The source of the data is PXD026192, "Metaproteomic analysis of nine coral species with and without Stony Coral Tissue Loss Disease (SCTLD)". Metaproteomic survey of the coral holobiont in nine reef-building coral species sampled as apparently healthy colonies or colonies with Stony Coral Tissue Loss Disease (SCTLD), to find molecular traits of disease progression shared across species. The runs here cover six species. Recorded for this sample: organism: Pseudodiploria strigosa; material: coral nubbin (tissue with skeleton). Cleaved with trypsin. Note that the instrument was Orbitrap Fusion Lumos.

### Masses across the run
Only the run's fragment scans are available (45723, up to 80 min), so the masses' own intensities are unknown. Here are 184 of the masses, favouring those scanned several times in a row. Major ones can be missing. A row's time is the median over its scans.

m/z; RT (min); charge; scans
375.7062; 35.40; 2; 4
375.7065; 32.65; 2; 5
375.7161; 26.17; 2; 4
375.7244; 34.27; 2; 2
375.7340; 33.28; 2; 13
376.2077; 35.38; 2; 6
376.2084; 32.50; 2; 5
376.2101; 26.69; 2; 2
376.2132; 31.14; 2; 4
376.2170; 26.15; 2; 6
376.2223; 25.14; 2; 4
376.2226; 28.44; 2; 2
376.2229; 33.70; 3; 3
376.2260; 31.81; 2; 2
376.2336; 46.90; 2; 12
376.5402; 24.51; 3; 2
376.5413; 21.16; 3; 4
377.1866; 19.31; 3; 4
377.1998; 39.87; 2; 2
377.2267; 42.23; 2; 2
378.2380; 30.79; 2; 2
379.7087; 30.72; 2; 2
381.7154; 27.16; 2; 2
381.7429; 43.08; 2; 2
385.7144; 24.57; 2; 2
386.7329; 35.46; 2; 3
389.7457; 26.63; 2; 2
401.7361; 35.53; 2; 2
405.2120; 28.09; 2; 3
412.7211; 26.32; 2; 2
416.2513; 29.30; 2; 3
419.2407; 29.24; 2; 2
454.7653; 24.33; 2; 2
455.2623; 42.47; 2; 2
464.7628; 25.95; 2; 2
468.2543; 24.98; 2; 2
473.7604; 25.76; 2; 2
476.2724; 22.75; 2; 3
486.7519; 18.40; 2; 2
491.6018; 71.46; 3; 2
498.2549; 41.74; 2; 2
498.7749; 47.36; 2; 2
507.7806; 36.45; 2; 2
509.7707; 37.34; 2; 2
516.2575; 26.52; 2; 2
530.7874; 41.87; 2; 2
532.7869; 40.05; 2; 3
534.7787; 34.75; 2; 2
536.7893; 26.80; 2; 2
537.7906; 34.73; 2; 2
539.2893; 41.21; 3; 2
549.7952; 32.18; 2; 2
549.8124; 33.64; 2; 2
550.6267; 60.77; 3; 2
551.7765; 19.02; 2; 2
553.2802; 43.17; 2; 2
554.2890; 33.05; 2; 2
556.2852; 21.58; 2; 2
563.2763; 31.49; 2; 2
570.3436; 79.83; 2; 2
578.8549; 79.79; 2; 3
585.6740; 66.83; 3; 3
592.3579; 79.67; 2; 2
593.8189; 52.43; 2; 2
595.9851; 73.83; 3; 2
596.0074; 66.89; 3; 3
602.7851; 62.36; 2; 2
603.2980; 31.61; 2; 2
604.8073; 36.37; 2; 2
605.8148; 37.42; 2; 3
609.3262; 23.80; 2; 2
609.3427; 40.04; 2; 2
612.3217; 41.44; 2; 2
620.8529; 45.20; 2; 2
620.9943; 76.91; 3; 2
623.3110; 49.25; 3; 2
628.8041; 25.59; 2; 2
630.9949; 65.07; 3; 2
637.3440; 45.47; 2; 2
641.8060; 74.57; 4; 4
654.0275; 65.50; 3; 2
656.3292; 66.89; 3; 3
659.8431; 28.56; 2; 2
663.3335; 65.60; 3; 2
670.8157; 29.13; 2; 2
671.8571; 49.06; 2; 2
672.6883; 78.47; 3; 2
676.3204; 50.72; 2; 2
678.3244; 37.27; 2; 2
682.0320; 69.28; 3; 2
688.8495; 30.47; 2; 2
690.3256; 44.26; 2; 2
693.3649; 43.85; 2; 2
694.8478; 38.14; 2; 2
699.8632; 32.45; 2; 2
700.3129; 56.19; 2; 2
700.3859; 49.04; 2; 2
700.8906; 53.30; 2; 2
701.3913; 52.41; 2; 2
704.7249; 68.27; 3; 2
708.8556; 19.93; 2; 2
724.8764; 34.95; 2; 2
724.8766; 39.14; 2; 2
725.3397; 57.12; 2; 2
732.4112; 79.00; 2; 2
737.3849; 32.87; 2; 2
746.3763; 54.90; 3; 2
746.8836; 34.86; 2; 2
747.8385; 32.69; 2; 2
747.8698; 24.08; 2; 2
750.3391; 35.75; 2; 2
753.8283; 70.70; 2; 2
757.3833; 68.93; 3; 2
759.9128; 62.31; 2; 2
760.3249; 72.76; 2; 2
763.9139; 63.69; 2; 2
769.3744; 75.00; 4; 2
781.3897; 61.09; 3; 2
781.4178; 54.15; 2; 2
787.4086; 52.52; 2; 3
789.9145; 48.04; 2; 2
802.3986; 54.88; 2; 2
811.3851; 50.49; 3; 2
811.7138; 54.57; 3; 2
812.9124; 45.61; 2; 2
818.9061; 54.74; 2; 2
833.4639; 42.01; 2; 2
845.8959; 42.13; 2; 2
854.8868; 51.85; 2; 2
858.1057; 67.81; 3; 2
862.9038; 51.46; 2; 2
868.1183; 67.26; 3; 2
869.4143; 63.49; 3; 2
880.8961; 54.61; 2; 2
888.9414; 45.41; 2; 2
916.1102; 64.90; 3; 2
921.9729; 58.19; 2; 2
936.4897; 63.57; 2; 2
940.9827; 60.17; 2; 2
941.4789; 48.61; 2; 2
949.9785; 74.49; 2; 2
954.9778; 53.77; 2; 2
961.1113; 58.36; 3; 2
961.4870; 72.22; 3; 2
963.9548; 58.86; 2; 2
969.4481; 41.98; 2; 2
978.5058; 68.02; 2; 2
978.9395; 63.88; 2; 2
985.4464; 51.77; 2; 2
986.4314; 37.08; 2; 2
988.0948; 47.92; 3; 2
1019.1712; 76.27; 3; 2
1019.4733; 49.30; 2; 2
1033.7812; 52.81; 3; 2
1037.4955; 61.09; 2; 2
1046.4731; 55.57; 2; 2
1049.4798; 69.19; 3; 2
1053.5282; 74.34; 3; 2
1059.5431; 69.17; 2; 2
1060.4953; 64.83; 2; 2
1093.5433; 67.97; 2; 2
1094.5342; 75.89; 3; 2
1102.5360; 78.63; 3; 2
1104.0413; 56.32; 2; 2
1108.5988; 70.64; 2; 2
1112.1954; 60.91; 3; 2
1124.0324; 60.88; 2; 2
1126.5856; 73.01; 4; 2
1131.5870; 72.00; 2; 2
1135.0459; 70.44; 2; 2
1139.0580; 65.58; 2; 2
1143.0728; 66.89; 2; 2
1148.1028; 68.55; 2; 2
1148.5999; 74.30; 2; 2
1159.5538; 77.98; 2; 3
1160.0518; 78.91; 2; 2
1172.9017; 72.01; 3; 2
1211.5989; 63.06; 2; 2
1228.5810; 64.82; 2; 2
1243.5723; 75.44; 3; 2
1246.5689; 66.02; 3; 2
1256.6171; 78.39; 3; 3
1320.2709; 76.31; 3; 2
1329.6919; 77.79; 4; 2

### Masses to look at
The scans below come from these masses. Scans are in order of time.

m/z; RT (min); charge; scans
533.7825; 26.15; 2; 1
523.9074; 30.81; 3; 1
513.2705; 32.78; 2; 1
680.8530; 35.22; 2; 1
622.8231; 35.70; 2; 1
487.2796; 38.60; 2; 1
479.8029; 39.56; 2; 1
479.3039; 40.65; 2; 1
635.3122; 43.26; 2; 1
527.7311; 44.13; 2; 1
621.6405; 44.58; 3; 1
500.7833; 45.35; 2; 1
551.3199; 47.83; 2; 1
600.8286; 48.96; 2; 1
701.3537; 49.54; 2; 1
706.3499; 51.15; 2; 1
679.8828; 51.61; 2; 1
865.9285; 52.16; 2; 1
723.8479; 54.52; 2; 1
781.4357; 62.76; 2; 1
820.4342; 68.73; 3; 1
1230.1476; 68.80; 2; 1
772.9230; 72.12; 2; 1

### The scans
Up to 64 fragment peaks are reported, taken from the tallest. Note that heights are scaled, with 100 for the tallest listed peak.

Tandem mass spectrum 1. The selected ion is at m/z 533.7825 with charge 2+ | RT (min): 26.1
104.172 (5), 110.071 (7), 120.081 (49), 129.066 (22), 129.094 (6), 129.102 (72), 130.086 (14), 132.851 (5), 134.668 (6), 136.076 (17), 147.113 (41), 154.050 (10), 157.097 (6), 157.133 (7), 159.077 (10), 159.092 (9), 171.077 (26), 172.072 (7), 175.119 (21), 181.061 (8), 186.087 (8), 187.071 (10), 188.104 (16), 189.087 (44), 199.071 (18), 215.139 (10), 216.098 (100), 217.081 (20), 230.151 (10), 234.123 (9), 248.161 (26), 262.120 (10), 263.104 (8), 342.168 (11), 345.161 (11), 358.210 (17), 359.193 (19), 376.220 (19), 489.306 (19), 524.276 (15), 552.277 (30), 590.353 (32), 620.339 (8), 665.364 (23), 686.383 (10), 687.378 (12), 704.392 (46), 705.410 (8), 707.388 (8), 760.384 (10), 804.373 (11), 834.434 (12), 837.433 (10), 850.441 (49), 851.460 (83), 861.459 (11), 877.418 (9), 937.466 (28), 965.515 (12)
Fragment assignments:
216.098  b2
851.460  y7
129.102  y1-H2O
120.081  Imm-F
704.392  y6
147.113  y1
590.353  y5
248.161  y2
359.193  y3-NH3
376.220  y3
489.306  y4
199.071  b2-NH3
358.210  y3-H2O
188.104  a2
130.086  y1-NH3
834.434  y7-NH3
687.378  y6-NH3
965.515  y8
345.161  b3-H2O
215.139  internal TL
230.151  y2-H2O
686.383  y6-H2O
262.120  internal NF
234.123  internal NF-CO
Proposed peptide: TNFNTLQTK
Est. probability: 99%

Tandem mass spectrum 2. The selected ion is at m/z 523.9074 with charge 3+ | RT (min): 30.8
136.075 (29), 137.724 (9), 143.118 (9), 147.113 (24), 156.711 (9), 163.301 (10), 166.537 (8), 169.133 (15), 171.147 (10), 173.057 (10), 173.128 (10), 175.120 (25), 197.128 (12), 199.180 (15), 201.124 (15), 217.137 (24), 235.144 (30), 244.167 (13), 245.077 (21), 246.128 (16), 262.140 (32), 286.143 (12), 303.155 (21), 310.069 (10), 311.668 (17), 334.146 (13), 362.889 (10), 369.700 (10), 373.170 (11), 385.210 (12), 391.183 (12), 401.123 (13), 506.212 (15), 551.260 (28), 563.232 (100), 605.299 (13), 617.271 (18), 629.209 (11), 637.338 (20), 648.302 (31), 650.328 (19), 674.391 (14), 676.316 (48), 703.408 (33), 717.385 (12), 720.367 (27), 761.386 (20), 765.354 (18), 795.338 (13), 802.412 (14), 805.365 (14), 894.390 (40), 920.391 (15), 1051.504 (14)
Fragment assignments:
563.232  y5
676.316  y6
894.390  b8
262.140  y2
551.260  b5
147.113  y1
650.328  b6
765.354  b7
506.212  y4
920.391  y8
805.365  y7
286.143  internal LGD
391.183  y3
373.170  y3-H2O
143.118  a2
Proposed peptide: GLHDQVDELGDEDK
Est. probability: 99%

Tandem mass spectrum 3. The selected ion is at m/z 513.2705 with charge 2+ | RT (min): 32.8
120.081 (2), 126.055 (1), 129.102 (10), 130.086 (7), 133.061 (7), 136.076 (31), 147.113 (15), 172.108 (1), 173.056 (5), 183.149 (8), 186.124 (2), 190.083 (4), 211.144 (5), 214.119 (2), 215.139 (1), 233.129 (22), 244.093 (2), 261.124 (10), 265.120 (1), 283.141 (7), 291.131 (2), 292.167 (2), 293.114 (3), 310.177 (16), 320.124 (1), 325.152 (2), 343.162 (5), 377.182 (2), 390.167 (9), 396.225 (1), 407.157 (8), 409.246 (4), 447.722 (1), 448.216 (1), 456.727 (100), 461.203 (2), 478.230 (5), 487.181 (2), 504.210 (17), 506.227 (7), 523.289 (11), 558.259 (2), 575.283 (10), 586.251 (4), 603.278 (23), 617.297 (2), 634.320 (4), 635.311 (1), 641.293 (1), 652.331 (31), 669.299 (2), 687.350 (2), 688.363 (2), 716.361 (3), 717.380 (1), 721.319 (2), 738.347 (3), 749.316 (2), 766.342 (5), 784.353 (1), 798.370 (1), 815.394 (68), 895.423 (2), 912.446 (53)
Fragment assignments:
456.727  y7++
815.394  y6
912.446  y7
652.331  y5
136.076  Imm-Y
603.278  internal PYENV
233.129  internal PY-CO
504.210  internal PYEN
310.177  y2
147.113  y1
523.289  y4
129.102  y1-H2O
261.124  internal PY
390.167  internal PYE
407.157  internal YEN
183.149  a2
506.227  internal YENV
130.086  y1-NH3
343.162  internal ENV
211.144  b2
766.342  internal PYENVY
634.320  y5-H2O
409.246  y3
716.361  b6
293.114  internal YE
244.093  internal EN
617.297  b5
895.423  y7-NH3
186.124  internal NV-CO
214.119  internal NV
688.363  a6
292.167  y2-H2O
377.182  internal NVY
325.152  internal ENV-H2O
448.216  y7-NH3++
447.722  y7-H2O++
798.370  y6-NH3
265.120  internal YE-CO
Proposed peptide: IPYENVYK
Est. probability: 99%

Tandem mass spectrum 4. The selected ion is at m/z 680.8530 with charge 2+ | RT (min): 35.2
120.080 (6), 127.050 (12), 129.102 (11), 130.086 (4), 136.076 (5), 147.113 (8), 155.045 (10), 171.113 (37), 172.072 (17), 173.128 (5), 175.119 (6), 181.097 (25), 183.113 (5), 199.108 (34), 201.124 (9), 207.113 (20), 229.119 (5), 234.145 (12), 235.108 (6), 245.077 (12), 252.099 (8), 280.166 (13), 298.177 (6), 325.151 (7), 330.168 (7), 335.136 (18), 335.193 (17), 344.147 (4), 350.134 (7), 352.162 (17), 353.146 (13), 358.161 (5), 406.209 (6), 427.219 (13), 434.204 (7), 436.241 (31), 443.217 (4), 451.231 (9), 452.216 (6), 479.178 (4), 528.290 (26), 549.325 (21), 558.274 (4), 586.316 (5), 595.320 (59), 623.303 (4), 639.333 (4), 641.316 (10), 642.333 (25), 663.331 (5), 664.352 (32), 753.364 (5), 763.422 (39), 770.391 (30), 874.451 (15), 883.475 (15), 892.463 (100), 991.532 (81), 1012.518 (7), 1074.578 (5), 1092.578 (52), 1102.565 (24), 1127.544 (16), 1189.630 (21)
Fragment assignments:
892.463  y8
991.532  y9
595.320  y11++
1092.578  y10
763.422  y7
171.113  internal PT-CO
199.108  internal PT
664.352  y6
436.241  y4
181.097  internal PT-H2O
1189.630  y11
549.325  y5
172.072  b2
335.193  y3
352.162  b4-H2O
874.451  y8-H2O
427.219  internal PTVE
280.166  internal PTV-H2O
353.146  b4-NH3
234.145  y2
129.102  y1-H2O
641.316  internal PTVEVD
155.045  b2-NH3
451.231  b5-H2O
201.124  internal TV
252.099  b3-NH3
147.113  y1
330.168  internal TVE
298.177  internal PTV
452.216  b5-NH3
229.119  internal VE
1074.578  y10-H2O
586.316  y11-H2O++
183.113  internal TV-H2O
173.128  internal TV-CO
443.217  internal VEVD
344.147  internal EVD
130.086  y1-NH3
Proposed peptide: GNPTVEVDITTSK
Est. probability: 99%

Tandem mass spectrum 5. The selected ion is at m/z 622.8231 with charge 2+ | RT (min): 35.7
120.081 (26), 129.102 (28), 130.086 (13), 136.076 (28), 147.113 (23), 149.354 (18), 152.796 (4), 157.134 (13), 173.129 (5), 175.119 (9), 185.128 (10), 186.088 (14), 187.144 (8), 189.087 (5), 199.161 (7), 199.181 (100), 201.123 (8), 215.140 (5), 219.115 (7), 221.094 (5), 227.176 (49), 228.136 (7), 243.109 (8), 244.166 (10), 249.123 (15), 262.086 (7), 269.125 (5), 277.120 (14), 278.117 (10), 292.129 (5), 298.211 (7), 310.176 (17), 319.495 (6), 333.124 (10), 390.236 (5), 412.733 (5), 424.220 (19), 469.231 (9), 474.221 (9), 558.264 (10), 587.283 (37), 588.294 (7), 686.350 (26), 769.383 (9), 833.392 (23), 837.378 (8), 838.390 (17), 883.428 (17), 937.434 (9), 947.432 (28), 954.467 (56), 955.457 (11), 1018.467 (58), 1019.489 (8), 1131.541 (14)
Fragment assignments:
199.181  a2
1018.467  y8
954.467  y8-CH4SO
227.176  b2
587.283  y4
136.076  Imm-Y
129.102  y1-H2O
947.432  y7
686.350  y5
147.113  y1
833.392  y6
424.220  y3
883.428  y7-CH4SO
310.176  y2
186.088  internal AN
1131.541  y9
157.134  internal LA-CO
130.086  y1-NH3
185.128  internal LA
333.124  internal ANM(ox)
769.383  y6-CH4SO
474.221  y7++
298.211  b3
262.086  internal NM(ox)
Proposed peptide: LLANM(ox)VYNYK
Est. probability: 99%

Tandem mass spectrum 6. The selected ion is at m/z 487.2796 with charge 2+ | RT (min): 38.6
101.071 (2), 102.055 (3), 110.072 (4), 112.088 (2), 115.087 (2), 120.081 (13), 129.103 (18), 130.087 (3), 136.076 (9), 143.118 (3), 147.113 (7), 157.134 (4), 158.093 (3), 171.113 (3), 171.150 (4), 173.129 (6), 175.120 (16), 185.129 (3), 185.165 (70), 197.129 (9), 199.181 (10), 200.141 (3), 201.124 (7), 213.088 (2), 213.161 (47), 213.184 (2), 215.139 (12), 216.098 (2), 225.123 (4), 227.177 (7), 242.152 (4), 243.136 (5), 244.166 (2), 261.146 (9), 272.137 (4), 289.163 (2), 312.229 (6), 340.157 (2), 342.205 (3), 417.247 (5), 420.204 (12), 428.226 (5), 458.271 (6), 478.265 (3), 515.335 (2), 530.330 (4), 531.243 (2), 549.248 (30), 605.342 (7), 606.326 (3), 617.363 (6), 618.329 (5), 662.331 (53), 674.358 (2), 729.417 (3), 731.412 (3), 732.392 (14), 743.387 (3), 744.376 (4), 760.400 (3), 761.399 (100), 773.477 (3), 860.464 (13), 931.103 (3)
Fragment assignments:
761.399  y6
185.165  a2
662.331  y5
213.161  b2
549.248  y4
175.120  y1
860.464  y7
420.204  y3
215.139  internal LE-CO
312.229  b3
243.136  internal LE
744.376  y6-NH3
225.123  internal LE-H2O
272.137  y2-NH3
342.205  internal VLE
158.093  y1-NH3
102.055  Imm-E
743.387  y6-H2O
289.163  y2
112.088  Imm-R-NH3
Proposed peptide: LVVLEMNR
Est. probability: 99%

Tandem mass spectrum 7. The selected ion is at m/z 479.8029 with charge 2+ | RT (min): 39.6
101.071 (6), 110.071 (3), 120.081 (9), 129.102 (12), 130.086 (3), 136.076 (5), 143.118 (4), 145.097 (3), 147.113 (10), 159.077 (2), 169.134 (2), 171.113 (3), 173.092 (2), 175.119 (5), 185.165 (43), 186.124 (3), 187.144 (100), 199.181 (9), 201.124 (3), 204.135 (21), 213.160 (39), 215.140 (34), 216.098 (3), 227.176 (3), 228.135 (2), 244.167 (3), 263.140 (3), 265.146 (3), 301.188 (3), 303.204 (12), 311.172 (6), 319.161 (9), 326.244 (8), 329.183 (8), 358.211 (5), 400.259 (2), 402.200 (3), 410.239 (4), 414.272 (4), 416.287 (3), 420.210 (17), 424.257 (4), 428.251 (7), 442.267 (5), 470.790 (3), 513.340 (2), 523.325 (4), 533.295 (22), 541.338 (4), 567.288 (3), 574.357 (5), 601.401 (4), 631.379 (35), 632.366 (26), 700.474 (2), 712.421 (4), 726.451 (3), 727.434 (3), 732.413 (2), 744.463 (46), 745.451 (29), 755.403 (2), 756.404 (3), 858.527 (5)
Fragment assignments:
185.165  a2
213.160  b2
745.451  y7
632.366  y6
533.295  y5
204.135  y2
420.210  y4
129.102  y1-H2O
147.113  y1
319.161  y3
326.244  b3
858.527  y8
186.124  y2-H2O
130.086  y1-NH3
470.790  prec-NH3++
727.434  y7-H2O
402.200  y4-H2O
Proposed peptide: VLIVLTDGK via the M+1 peak
Est. probability: 25%
Runners-up: VLIVITDGK via the M+1 peak [25%]; VLLVLTDGK via the M+1 peak [25%]; VLLVITDGK via the M+1 peak [25%]
Mass alone cannot separate the I and L versions.

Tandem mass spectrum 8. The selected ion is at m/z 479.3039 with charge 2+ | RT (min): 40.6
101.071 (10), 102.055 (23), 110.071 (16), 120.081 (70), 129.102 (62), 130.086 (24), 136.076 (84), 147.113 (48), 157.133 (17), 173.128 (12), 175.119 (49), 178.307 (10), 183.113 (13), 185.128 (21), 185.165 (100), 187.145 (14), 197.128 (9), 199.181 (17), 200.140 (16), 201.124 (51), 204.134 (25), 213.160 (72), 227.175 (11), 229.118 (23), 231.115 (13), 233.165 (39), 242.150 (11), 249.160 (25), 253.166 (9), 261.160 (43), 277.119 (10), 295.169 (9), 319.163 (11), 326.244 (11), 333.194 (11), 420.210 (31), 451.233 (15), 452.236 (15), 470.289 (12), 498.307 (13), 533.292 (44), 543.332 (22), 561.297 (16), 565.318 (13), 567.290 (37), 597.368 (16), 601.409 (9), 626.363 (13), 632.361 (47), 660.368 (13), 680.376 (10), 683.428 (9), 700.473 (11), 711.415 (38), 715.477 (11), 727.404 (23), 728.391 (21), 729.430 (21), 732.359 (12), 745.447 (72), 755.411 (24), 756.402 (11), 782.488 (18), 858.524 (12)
Fragment assignments:
185.165  a2
213.160  b2
745.447  y7
129.102  y1-H2O
147.113  y1
632.361  y6
533.292  y5
420.210  y4
204.134  y2
130.086  y1-NH3
858.524  y8
319.163  y3
326.244  b3
Proposed peptide: VLIVLTDGK
Est. probability: 25%
Runners-up: VLIVITDGK [25%]; VLLVLTDGK [25%]; VLLVITDGK [25%]
Mass alone cannot separate the I and L versions.

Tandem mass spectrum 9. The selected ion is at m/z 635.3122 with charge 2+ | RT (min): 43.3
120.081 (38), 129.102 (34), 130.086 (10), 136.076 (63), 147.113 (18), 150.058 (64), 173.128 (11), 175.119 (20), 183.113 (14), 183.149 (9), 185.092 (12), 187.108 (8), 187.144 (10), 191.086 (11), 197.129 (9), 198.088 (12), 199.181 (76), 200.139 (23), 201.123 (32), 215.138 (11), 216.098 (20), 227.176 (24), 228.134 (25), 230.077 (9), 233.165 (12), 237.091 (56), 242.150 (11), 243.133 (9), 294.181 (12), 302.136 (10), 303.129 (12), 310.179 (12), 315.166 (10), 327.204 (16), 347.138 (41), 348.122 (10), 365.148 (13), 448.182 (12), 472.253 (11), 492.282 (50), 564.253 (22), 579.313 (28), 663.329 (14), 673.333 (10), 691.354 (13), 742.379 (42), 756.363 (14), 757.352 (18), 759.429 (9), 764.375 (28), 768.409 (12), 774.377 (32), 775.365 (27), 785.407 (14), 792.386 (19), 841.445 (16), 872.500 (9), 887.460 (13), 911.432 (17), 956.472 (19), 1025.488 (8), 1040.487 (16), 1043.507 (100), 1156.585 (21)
Fragment assignments:
150.058  y1
136.076  Imm-Y
237.091  y2
347.138  y3-H2O
774.377  b7-H2O
775.365  b7-NH3
228.134  b2
200.139  a2
792.386  b7
327.204  b3
365.148  y3
691.354  b6
887.460  b8-H2O
310.179  b3-NH3
303.129  internal SNT
472.253  b4-H2O
348.122  y3-NH3
673.333  b6-H2O
Proposed peptide: QVVYSNTIQSM
Est. probability: 99%

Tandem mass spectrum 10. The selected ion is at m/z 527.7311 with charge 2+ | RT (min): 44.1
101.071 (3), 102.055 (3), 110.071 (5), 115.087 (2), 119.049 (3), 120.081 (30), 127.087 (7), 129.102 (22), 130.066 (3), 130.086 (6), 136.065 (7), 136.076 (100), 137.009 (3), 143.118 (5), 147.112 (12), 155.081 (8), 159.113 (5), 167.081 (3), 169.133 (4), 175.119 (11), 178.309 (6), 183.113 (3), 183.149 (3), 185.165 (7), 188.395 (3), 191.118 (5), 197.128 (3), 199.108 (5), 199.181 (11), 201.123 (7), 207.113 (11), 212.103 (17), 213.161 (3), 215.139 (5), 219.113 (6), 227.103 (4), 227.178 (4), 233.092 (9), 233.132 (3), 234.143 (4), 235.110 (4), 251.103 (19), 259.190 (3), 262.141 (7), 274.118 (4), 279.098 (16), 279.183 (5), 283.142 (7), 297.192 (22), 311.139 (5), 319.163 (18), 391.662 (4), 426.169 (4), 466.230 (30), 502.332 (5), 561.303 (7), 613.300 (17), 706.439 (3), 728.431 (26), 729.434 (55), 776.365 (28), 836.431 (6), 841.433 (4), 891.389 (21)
Fragment assignments:
136.076  Imm-Y
466.230  y4
120.081  Imm-F
776.365  y6
129.102  y1-H2O
891.389  y7
251.103  a2
319.163  y3
613.300  y5
279.098  b2
147.112  y1
283.142  internal YF-CO
262.141  y2
130.086  y1-NH3
311.139  internal YF
426.169  internal DYF
Proposed peptide: YDYFFGDK
Est. probability: 99%

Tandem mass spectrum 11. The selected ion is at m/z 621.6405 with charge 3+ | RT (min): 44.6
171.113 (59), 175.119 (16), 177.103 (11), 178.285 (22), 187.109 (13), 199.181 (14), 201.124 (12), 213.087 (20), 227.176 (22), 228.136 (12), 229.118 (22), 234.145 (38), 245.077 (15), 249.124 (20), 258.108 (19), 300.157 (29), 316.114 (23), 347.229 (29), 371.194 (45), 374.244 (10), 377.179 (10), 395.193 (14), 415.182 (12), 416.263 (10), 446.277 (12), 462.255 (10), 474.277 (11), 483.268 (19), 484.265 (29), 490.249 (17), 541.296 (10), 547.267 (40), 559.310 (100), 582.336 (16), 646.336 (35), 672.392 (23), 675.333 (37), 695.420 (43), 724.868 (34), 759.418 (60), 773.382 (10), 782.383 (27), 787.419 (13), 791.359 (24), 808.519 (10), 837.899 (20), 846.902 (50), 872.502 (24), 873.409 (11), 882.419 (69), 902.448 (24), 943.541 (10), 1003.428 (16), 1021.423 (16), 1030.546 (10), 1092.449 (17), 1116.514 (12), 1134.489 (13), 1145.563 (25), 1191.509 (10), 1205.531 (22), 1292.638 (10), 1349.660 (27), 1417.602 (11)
Fragment assignments:
559.310  y5
882.419  y16++
171.113  b2
846.902  y15++
234.145  y2
675.333  y12++
724.868  y13++
300.157  b3
347.229  y3
1349.660  y12
782.383  y14++
1145.563  y10
902.448  y8
672.392  y6
316.114  internal AED
229.118  internal DI
837.899  y15-H2O++
213.087  internal PD
245.077  internal ED
787.419  y7
415.182  b4
201.124  internal LS
873.409  y16-H2O++
1292.638  y11
462.255  y4
773.382  y14-H2O++
1030.546  y9
1191.509  b11
541.296  y5-H2O
Proposed peptide: VAEDVGFDKDDIPDLSK
Est. probability: 99%

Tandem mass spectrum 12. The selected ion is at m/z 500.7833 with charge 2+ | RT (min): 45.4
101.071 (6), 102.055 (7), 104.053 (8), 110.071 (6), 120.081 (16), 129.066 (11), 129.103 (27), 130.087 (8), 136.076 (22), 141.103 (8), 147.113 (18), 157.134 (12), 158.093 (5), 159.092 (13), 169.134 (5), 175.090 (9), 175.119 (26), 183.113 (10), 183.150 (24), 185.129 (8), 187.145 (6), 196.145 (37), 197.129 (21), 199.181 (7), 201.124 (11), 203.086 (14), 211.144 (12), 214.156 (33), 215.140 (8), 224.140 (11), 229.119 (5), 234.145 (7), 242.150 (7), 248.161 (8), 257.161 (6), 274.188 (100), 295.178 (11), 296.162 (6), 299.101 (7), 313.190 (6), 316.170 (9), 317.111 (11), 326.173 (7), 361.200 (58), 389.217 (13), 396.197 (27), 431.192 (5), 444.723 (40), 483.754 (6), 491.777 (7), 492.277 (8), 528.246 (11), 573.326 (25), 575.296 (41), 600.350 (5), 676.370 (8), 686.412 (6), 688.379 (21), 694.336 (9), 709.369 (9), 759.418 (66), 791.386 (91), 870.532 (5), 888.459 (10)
Fragment assignments:
274.188  y2
759.418  y6
575.296  y4
214.156  a2
175.119  y1
688.379  y5
159.092  Imm-W
389.217  y3
224.140  b2-H2O
295.178  b3-H2O
709.369  b6-H2O
492.277  prec-NH3++
242.150  b2
491.777  prec-H2O++
101.071  a1
257.161  y2-NH3
296.162  b3-NH3
313.190  b3
158.093  y1-NH3
Proposed peptide: QLAIWDVR
Est. probability: 99%

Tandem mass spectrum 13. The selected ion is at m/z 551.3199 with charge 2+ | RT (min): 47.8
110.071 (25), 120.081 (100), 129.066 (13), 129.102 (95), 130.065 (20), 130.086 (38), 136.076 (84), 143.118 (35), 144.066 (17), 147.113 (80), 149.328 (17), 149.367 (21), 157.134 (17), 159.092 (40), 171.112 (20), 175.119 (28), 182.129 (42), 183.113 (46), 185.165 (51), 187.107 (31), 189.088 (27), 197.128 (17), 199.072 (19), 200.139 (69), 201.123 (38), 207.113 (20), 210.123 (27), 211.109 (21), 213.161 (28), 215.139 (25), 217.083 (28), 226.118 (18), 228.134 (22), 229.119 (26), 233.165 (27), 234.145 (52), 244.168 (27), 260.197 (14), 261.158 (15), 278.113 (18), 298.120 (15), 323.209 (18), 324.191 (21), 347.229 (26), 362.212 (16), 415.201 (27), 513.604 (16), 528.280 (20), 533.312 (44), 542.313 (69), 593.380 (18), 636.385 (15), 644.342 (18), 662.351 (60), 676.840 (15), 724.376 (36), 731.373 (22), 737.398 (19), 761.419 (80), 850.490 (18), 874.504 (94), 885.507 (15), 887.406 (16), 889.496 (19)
Fragment assignments:
129.102  y1-H2O
874.504  y7
761.419  y6
147.113  y1
542.313  prec-H2O++
200.139  a2
662.351  y5
234.145  y2
533.312  y4
159.092  Imm-W
130.086  y1-NH3
210.123  b2-H2O
415.201  internal VEW
347.229  y3
228.134  b2
211.109  b2-NH3
324.191  b3-NH3
528.280  internal IVEW
737.398  b6-H2O
323.209  b3-H2O
644.342  y5-H2O
850.490  b7-H2O
Proposed peptide: QVIVEWLSK
Est. probability: 99%

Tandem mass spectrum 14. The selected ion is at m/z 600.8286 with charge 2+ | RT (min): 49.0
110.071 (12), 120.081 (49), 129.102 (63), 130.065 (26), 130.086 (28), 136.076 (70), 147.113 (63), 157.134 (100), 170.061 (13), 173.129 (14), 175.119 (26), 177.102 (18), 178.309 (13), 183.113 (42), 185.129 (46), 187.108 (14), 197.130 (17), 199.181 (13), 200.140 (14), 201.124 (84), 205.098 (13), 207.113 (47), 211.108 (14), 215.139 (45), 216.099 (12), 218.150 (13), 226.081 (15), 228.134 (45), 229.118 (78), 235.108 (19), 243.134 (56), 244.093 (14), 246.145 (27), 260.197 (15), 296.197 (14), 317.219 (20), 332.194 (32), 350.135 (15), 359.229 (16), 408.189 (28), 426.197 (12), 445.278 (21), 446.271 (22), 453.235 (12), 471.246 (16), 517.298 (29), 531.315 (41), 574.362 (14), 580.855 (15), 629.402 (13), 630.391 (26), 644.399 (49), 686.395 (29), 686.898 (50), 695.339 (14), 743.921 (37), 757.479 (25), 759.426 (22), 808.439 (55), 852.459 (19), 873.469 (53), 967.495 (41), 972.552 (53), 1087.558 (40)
Fragment assignments:
201.124  a2
229.118  b2
129.102  y1-H2O
147.113  y1
873.469  y8
1087.558  y10
517.298  y5
130.086  y1-NH3
630.391  y6
759.426  y7
317.219  y3
260.197  y2
211.108  b2-H2O
Proposed peptide: IDVNELAEGLK
Est. probability: 99%

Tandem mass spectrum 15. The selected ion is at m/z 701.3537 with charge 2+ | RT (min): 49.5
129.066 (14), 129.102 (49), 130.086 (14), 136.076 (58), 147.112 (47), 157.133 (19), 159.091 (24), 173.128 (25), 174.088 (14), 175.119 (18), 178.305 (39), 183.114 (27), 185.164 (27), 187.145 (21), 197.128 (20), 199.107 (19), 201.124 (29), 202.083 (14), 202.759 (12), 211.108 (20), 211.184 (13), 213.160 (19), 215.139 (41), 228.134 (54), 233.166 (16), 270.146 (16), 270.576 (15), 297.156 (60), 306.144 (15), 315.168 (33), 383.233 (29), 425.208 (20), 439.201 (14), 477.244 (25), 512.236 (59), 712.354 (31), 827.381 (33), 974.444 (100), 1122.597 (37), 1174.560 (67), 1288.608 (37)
Fragment assignments:
974.444  y8
1174.560  y10
297.156  b3-H2O
512.236  y4
136.076  Imm-Y
228.134  b2
129.102  y1-H2O
147.112  y1
1288.608  y11
315.168  b3
827.381  y7
712.354  y6
201.124  internal SL
183.114  internal SL-H2O
173.128  internal SL-CO
211.108  b2-NH3
425.208  y3
202.083  internal NS
174.088  internal NS-CO
130.086  y1-NH3
Proposed peptide: INSLFDSISYDK
Est. probability: 99%

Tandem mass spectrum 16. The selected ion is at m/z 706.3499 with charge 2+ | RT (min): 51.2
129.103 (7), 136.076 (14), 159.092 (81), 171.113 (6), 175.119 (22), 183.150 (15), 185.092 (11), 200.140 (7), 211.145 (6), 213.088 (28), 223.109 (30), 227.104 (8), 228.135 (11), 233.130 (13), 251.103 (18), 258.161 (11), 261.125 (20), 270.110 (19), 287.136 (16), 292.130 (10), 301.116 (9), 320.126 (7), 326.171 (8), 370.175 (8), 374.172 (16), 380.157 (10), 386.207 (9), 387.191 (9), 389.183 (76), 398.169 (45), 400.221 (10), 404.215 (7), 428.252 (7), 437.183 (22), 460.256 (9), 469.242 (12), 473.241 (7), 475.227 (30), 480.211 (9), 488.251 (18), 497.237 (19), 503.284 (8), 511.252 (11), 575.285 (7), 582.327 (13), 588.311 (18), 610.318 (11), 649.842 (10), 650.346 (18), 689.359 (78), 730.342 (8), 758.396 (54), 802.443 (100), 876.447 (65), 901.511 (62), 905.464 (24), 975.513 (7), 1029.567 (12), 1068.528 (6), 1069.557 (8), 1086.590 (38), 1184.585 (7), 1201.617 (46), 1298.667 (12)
Fragment assignments:
159.092  Imm-W
876.447  y7
223.109  a2
437.183  b3
251.103  b2
650.346  y5
374.172  internal PEF
136.076  Imm-Y
386.207  y3-H2O
387.191  y3-NH3
730.342  internal PEFVQE
326.171  internal VPE
503.284  y4
404.215  y3
473.241  internal VPEF
129.103  y1-H2O
975.513  y8
Proposed peptide: SYWVPEFVQEK
Est. probability: 99%

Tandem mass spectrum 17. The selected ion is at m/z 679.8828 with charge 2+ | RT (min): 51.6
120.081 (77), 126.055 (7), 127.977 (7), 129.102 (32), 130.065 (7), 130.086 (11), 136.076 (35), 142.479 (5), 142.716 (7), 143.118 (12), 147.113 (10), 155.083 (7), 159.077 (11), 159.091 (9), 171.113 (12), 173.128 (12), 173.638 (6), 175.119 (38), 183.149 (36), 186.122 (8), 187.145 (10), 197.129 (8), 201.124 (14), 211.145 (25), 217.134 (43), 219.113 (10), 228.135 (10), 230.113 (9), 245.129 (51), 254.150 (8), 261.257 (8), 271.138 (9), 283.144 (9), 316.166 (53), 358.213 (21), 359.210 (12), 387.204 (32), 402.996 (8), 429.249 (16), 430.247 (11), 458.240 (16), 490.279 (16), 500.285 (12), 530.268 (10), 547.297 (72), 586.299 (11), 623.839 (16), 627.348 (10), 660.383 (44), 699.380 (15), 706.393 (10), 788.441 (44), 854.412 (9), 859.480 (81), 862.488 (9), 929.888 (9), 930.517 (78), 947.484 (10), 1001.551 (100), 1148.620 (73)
Fragment assignments:
1001.551  y10
859.480  y8
930.517  y9
120.081  Imm-F
1148.620  y11
547.297  y5
316.166  internal PFA
245.129  internal PF
788.441  y7
660.383  y6
217.134  internal PF-CO
175.119  y1
183.149  a2
387.204  internal PFAA
211.145  b2
358.213  b3
458.240  internal PFAAA
490.279  y4
429.249  b4
699.380  b7
143.118  internal IG-CO
500.285  b5
171.113  internal IG
430.247  y8++
586.299  internal PFAAAQ
530.268  y5-NH3
219.113  internal FA
271.138  internal AAQ
155.083  internal GP
Proposed peptide: LPFAAAQIGPAFR
Est. probability: 99%

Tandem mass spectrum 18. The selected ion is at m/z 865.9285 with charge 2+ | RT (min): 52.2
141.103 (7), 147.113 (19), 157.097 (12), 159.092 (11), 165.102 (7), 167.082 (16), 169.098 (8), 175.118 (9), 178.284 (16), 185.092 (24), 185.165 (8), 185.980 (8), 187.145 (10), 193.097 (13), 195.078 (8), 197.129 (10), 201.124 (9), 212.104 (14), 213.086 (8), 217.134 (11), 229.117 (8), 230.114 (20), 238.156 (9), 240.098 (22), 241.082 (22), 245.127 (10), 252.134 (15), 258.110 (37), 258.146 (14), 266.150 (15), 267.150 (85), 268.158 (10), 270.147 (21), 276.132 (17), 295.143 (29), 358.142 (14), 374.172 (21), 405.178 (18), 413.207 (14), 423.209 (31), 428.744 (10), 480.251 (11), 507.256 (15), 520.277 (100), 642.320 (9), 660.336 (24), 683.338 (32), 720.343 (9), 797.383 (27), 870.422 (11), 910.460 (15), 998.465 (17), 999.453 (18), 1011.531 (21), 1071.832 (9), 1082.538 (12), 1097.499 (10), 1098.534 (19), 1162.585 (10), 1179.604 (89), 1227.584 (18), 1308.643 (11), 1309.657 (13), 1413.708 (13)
Fragment assignments:
520.277  y4
1179.604  y10
267.150  a2
258.110  internal QE
683.338  y5
423.209  b3
295.143  b2
797.383  y6
660.336  internal PATINY
240.098  internal QE-H2O
374.172  internal PFE
1011.531  y8
270.147  internal PAT
230.114  internal QE-CO
147.113  y1
405.178  internal FQE
276.132  internal FQ
910.460  y7
252.134  internal PAT-H2O
258.146  y2-H2O
1309.657  b11 iso1
1082.538  y9
1308.643  b11
217.134  internal PF-CO
1162.585  y10-NH3
245.127  internal PF
720.343  b6
169.098  internal PA
141.103  internal PA-CO
Proposed peptide: FFQEPATINYPFEK
Est. probability: 99%

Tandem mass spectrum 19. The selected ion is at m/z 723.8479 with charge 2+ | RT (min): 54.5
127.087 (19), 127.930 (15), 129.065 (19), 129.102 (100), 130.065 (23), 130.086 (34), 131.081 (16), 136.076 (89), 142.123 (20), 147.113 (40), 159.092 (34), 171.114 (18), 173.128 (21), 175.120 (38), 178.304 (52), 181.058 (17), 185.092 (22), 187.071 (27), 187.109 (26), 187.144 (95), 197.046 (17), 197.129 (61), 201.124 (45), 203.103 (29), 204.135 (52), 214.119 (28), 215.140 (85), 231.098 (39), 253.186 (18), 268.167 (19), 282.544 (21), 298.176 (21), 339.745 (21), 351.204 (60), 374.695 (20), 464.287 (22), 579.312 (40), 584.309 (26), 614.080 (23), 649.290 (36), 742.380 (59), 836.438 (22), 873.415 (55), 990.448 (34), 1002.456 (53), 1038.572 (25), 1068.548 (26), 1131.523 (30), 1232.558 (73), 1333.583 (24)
Fragment assignments:
129.102  y1-H2O
187.144  a2
136.076  Imm-Y
215.140  b2
1232.558  y10
197.129  b2-H2O
351.204  y3
742.380  y6
873.415  y7
1002.456  y8
204.135  y2
147.113  y1
579.312  y5
231.098  internal TE
130.086  y1-NH3
1131.523  y9
203.103  internal TT
187.109  y2-NH3
1333.583  y11
185.092  internal TT-H2O
464.287  y4
298.176  b3-H2O
Proposed peptide: ITTEEMYDIFGK
Est. probability: 99%

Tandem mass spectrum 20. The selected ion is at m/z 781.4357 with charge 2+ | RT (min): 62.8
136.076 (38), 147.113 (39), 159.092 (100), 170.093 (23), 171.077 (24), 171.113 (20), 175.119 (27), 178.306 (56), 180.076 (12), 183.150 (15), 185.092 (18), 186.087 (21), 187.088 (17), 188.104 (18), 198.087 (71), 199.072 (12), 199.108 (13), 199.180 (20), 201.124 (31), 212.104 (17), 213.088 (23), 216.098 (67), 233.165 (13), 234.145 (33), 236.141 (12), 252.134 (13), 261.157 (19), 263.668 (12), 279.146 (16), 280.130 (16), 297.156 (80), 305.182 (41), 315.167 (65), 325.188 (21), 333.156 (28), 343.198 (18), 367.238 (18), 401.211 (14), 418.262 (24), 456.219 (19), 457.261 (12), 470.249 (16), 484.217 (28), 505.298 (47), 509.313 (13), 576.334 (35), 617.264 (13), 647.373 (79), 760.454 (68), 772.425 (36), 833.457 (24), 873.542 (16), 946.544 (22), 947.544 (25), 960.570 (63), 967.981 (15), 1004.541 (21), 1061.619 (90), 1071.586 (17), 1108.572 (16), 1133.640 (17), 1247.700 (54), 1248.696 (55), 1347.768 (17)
Fragment assignments:
159.092  Imm-W
1061.619  y11
297.156  b3-H2O
647.373  y7
198.087  b2-H2O
760.454  y8
216.098  b2
315.167  b3
960.570  y10
1248.696  y12 iso1
1247.700  y12
505.298  y5
305.182  y3
147.113  y1
772.425  prec-H2O++
576.334  y6
234.145  y2
201.124  internal SL
484.217  b4-NH3
418.262  y4
188.104  a2
343.198  internal IAAS
873.542  y9
199.072  b2-NH3
Proposed peptide: QSVWTSLIAASIASK
Est. probability: 99%

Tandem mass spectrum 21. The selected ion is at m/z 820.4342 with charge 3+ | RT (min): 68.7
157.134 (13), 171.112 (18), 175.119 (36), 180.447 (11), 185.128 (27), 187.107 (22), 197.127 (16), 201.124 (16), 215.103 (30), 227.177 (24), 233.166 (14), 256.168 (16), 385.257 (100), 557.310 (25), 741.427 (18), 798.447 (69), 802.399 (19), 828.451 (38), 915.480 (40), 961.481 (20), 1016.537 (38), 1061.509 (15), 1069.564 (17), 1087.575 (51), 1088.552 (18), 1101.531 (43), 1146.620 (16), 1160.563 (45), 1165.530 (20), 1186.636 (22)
Fragment assignments:
385.257  y3
1087.575  y11
1160.563  b12
915.480  y9
1016.537  y10
828.451  y8
175.119  y1
185.128  b2
557.310  y5
1186.636  y12
741.427  y7
171.112  internal VA
1069.564  y11-H2O
157.134  a2
Proposed peptide: AITDFIDGGGNVLVATSSAIGDPIR
Est. probability: 99%

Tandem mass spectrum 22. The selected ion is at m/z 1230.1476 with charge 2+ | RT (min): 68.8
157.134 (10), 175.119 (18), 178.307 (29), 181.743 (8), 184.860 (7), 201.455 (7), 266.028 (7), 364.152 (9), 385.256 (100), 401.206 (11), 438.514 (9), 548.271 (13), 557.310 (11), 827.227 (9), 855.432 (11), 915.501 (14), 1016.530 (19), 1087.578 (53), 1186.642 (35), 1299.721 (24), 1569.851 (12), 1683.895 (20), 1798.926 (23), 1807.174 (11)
The same neutral mass as scan 21, at another charge and at about the same time. The peaks in common include that scan's y1, y3, y5, y10, y11 and y12.
Fragment assignments:
385.256  y3
1087.578  y11
1186.642  y12
1299.721  y13
1798.926  y19
1683.895  y18
1016.530  y10
175.119  y1
915.501  y9
548.271  b5
1569.851  y16
401.206  b4
557.310  y5
157.134  a2
364.152  internal TDF
Proposed peptide: AITDFIDGGGNVLVATSSAIGDPIR
Est. probability: 99%

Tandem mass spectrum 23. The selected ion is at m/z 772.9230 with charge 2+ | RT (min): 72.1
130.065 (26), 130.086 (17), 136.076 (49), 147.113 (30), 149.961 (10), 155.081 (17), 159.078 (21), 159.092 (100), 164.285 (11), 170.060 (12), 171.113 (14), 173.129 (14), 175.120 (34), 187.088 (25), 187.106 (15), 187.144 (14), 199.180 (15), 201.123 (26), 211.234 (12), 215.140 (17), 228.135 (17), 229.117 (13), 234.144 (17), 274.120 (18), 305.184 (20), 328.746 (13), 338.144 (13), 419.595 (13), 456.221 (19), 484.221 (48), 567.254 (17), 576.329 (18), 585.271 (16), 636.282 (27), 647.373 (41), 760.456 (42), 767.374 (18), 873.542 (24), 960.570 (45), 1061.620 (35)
Against scan 20, the neutral mass is about 17.03 Da lighter. Recurring here: that scan's y2, y3, y6, y7, y8, y9, y10 and y11.
Fragment assignments:
159.092  Imm-W
484.221  b4
960.570  y10
760.456  y8
647.373  y7
1061.620  y11
147.113  y1
201.123  internal SL
873.542  y9
159.078  internal AS
305.184  y3
576.329  y6
767.374  b7-H2O
234.144  y2
130.086  y1-NH3
567.254  b5-H2O
585.271  b5
187.106  internal SV
173.129  internal SL-CO
Proposed peptide: (pyro)-QSVWTSLIAASIASK
Est. probability: 99%

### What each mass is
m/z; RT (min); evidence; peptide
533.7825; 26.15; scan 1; TNFNTLQTK
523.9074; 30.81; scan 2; GLHDQVDELGDEDK
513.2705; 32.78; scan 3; IPYENVYK
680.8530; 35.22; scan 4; GNPTVEVDITTSK
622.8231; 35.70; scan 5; LLANM(ox)VYNYK
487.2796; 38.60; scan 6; LVVLEMNR
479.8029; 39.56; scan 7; VLIVLTDGK via the M+1 peak (I or L uncertain)
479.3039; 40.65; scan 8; VLIVLTDGK (I or L uncertain)
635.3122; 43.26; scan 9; QVVYSNTIQSM
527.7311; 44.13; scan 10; YDYFFGDK
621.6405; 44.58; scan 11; VAEDVGFDKDDIPDLSK
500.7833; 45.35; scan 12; QLAIWDVR
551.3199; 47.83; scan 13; QVIVEWLSK
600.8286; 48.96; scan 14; IDVNELAEGLK
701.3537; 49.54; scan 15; INSLFDSISYDK
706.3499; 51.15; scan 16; SYWVPEFVQEK
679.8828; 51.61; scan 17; LPFAAAQIGPAFR
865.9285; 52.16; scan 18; FFQEPATINYPFEK
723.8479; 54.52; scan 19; ITTEEMYDIFGK
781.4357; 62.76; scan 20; QSVWTSLIAASIASK
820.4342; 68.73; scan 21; AITDFIDGGGNVLVATSSAIGDPIR
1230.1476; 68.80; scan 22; AITDFIDGGGNVLVATSSAIGDPIR
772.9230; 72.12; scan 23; (pyro)-QSVWTSLIAASIASK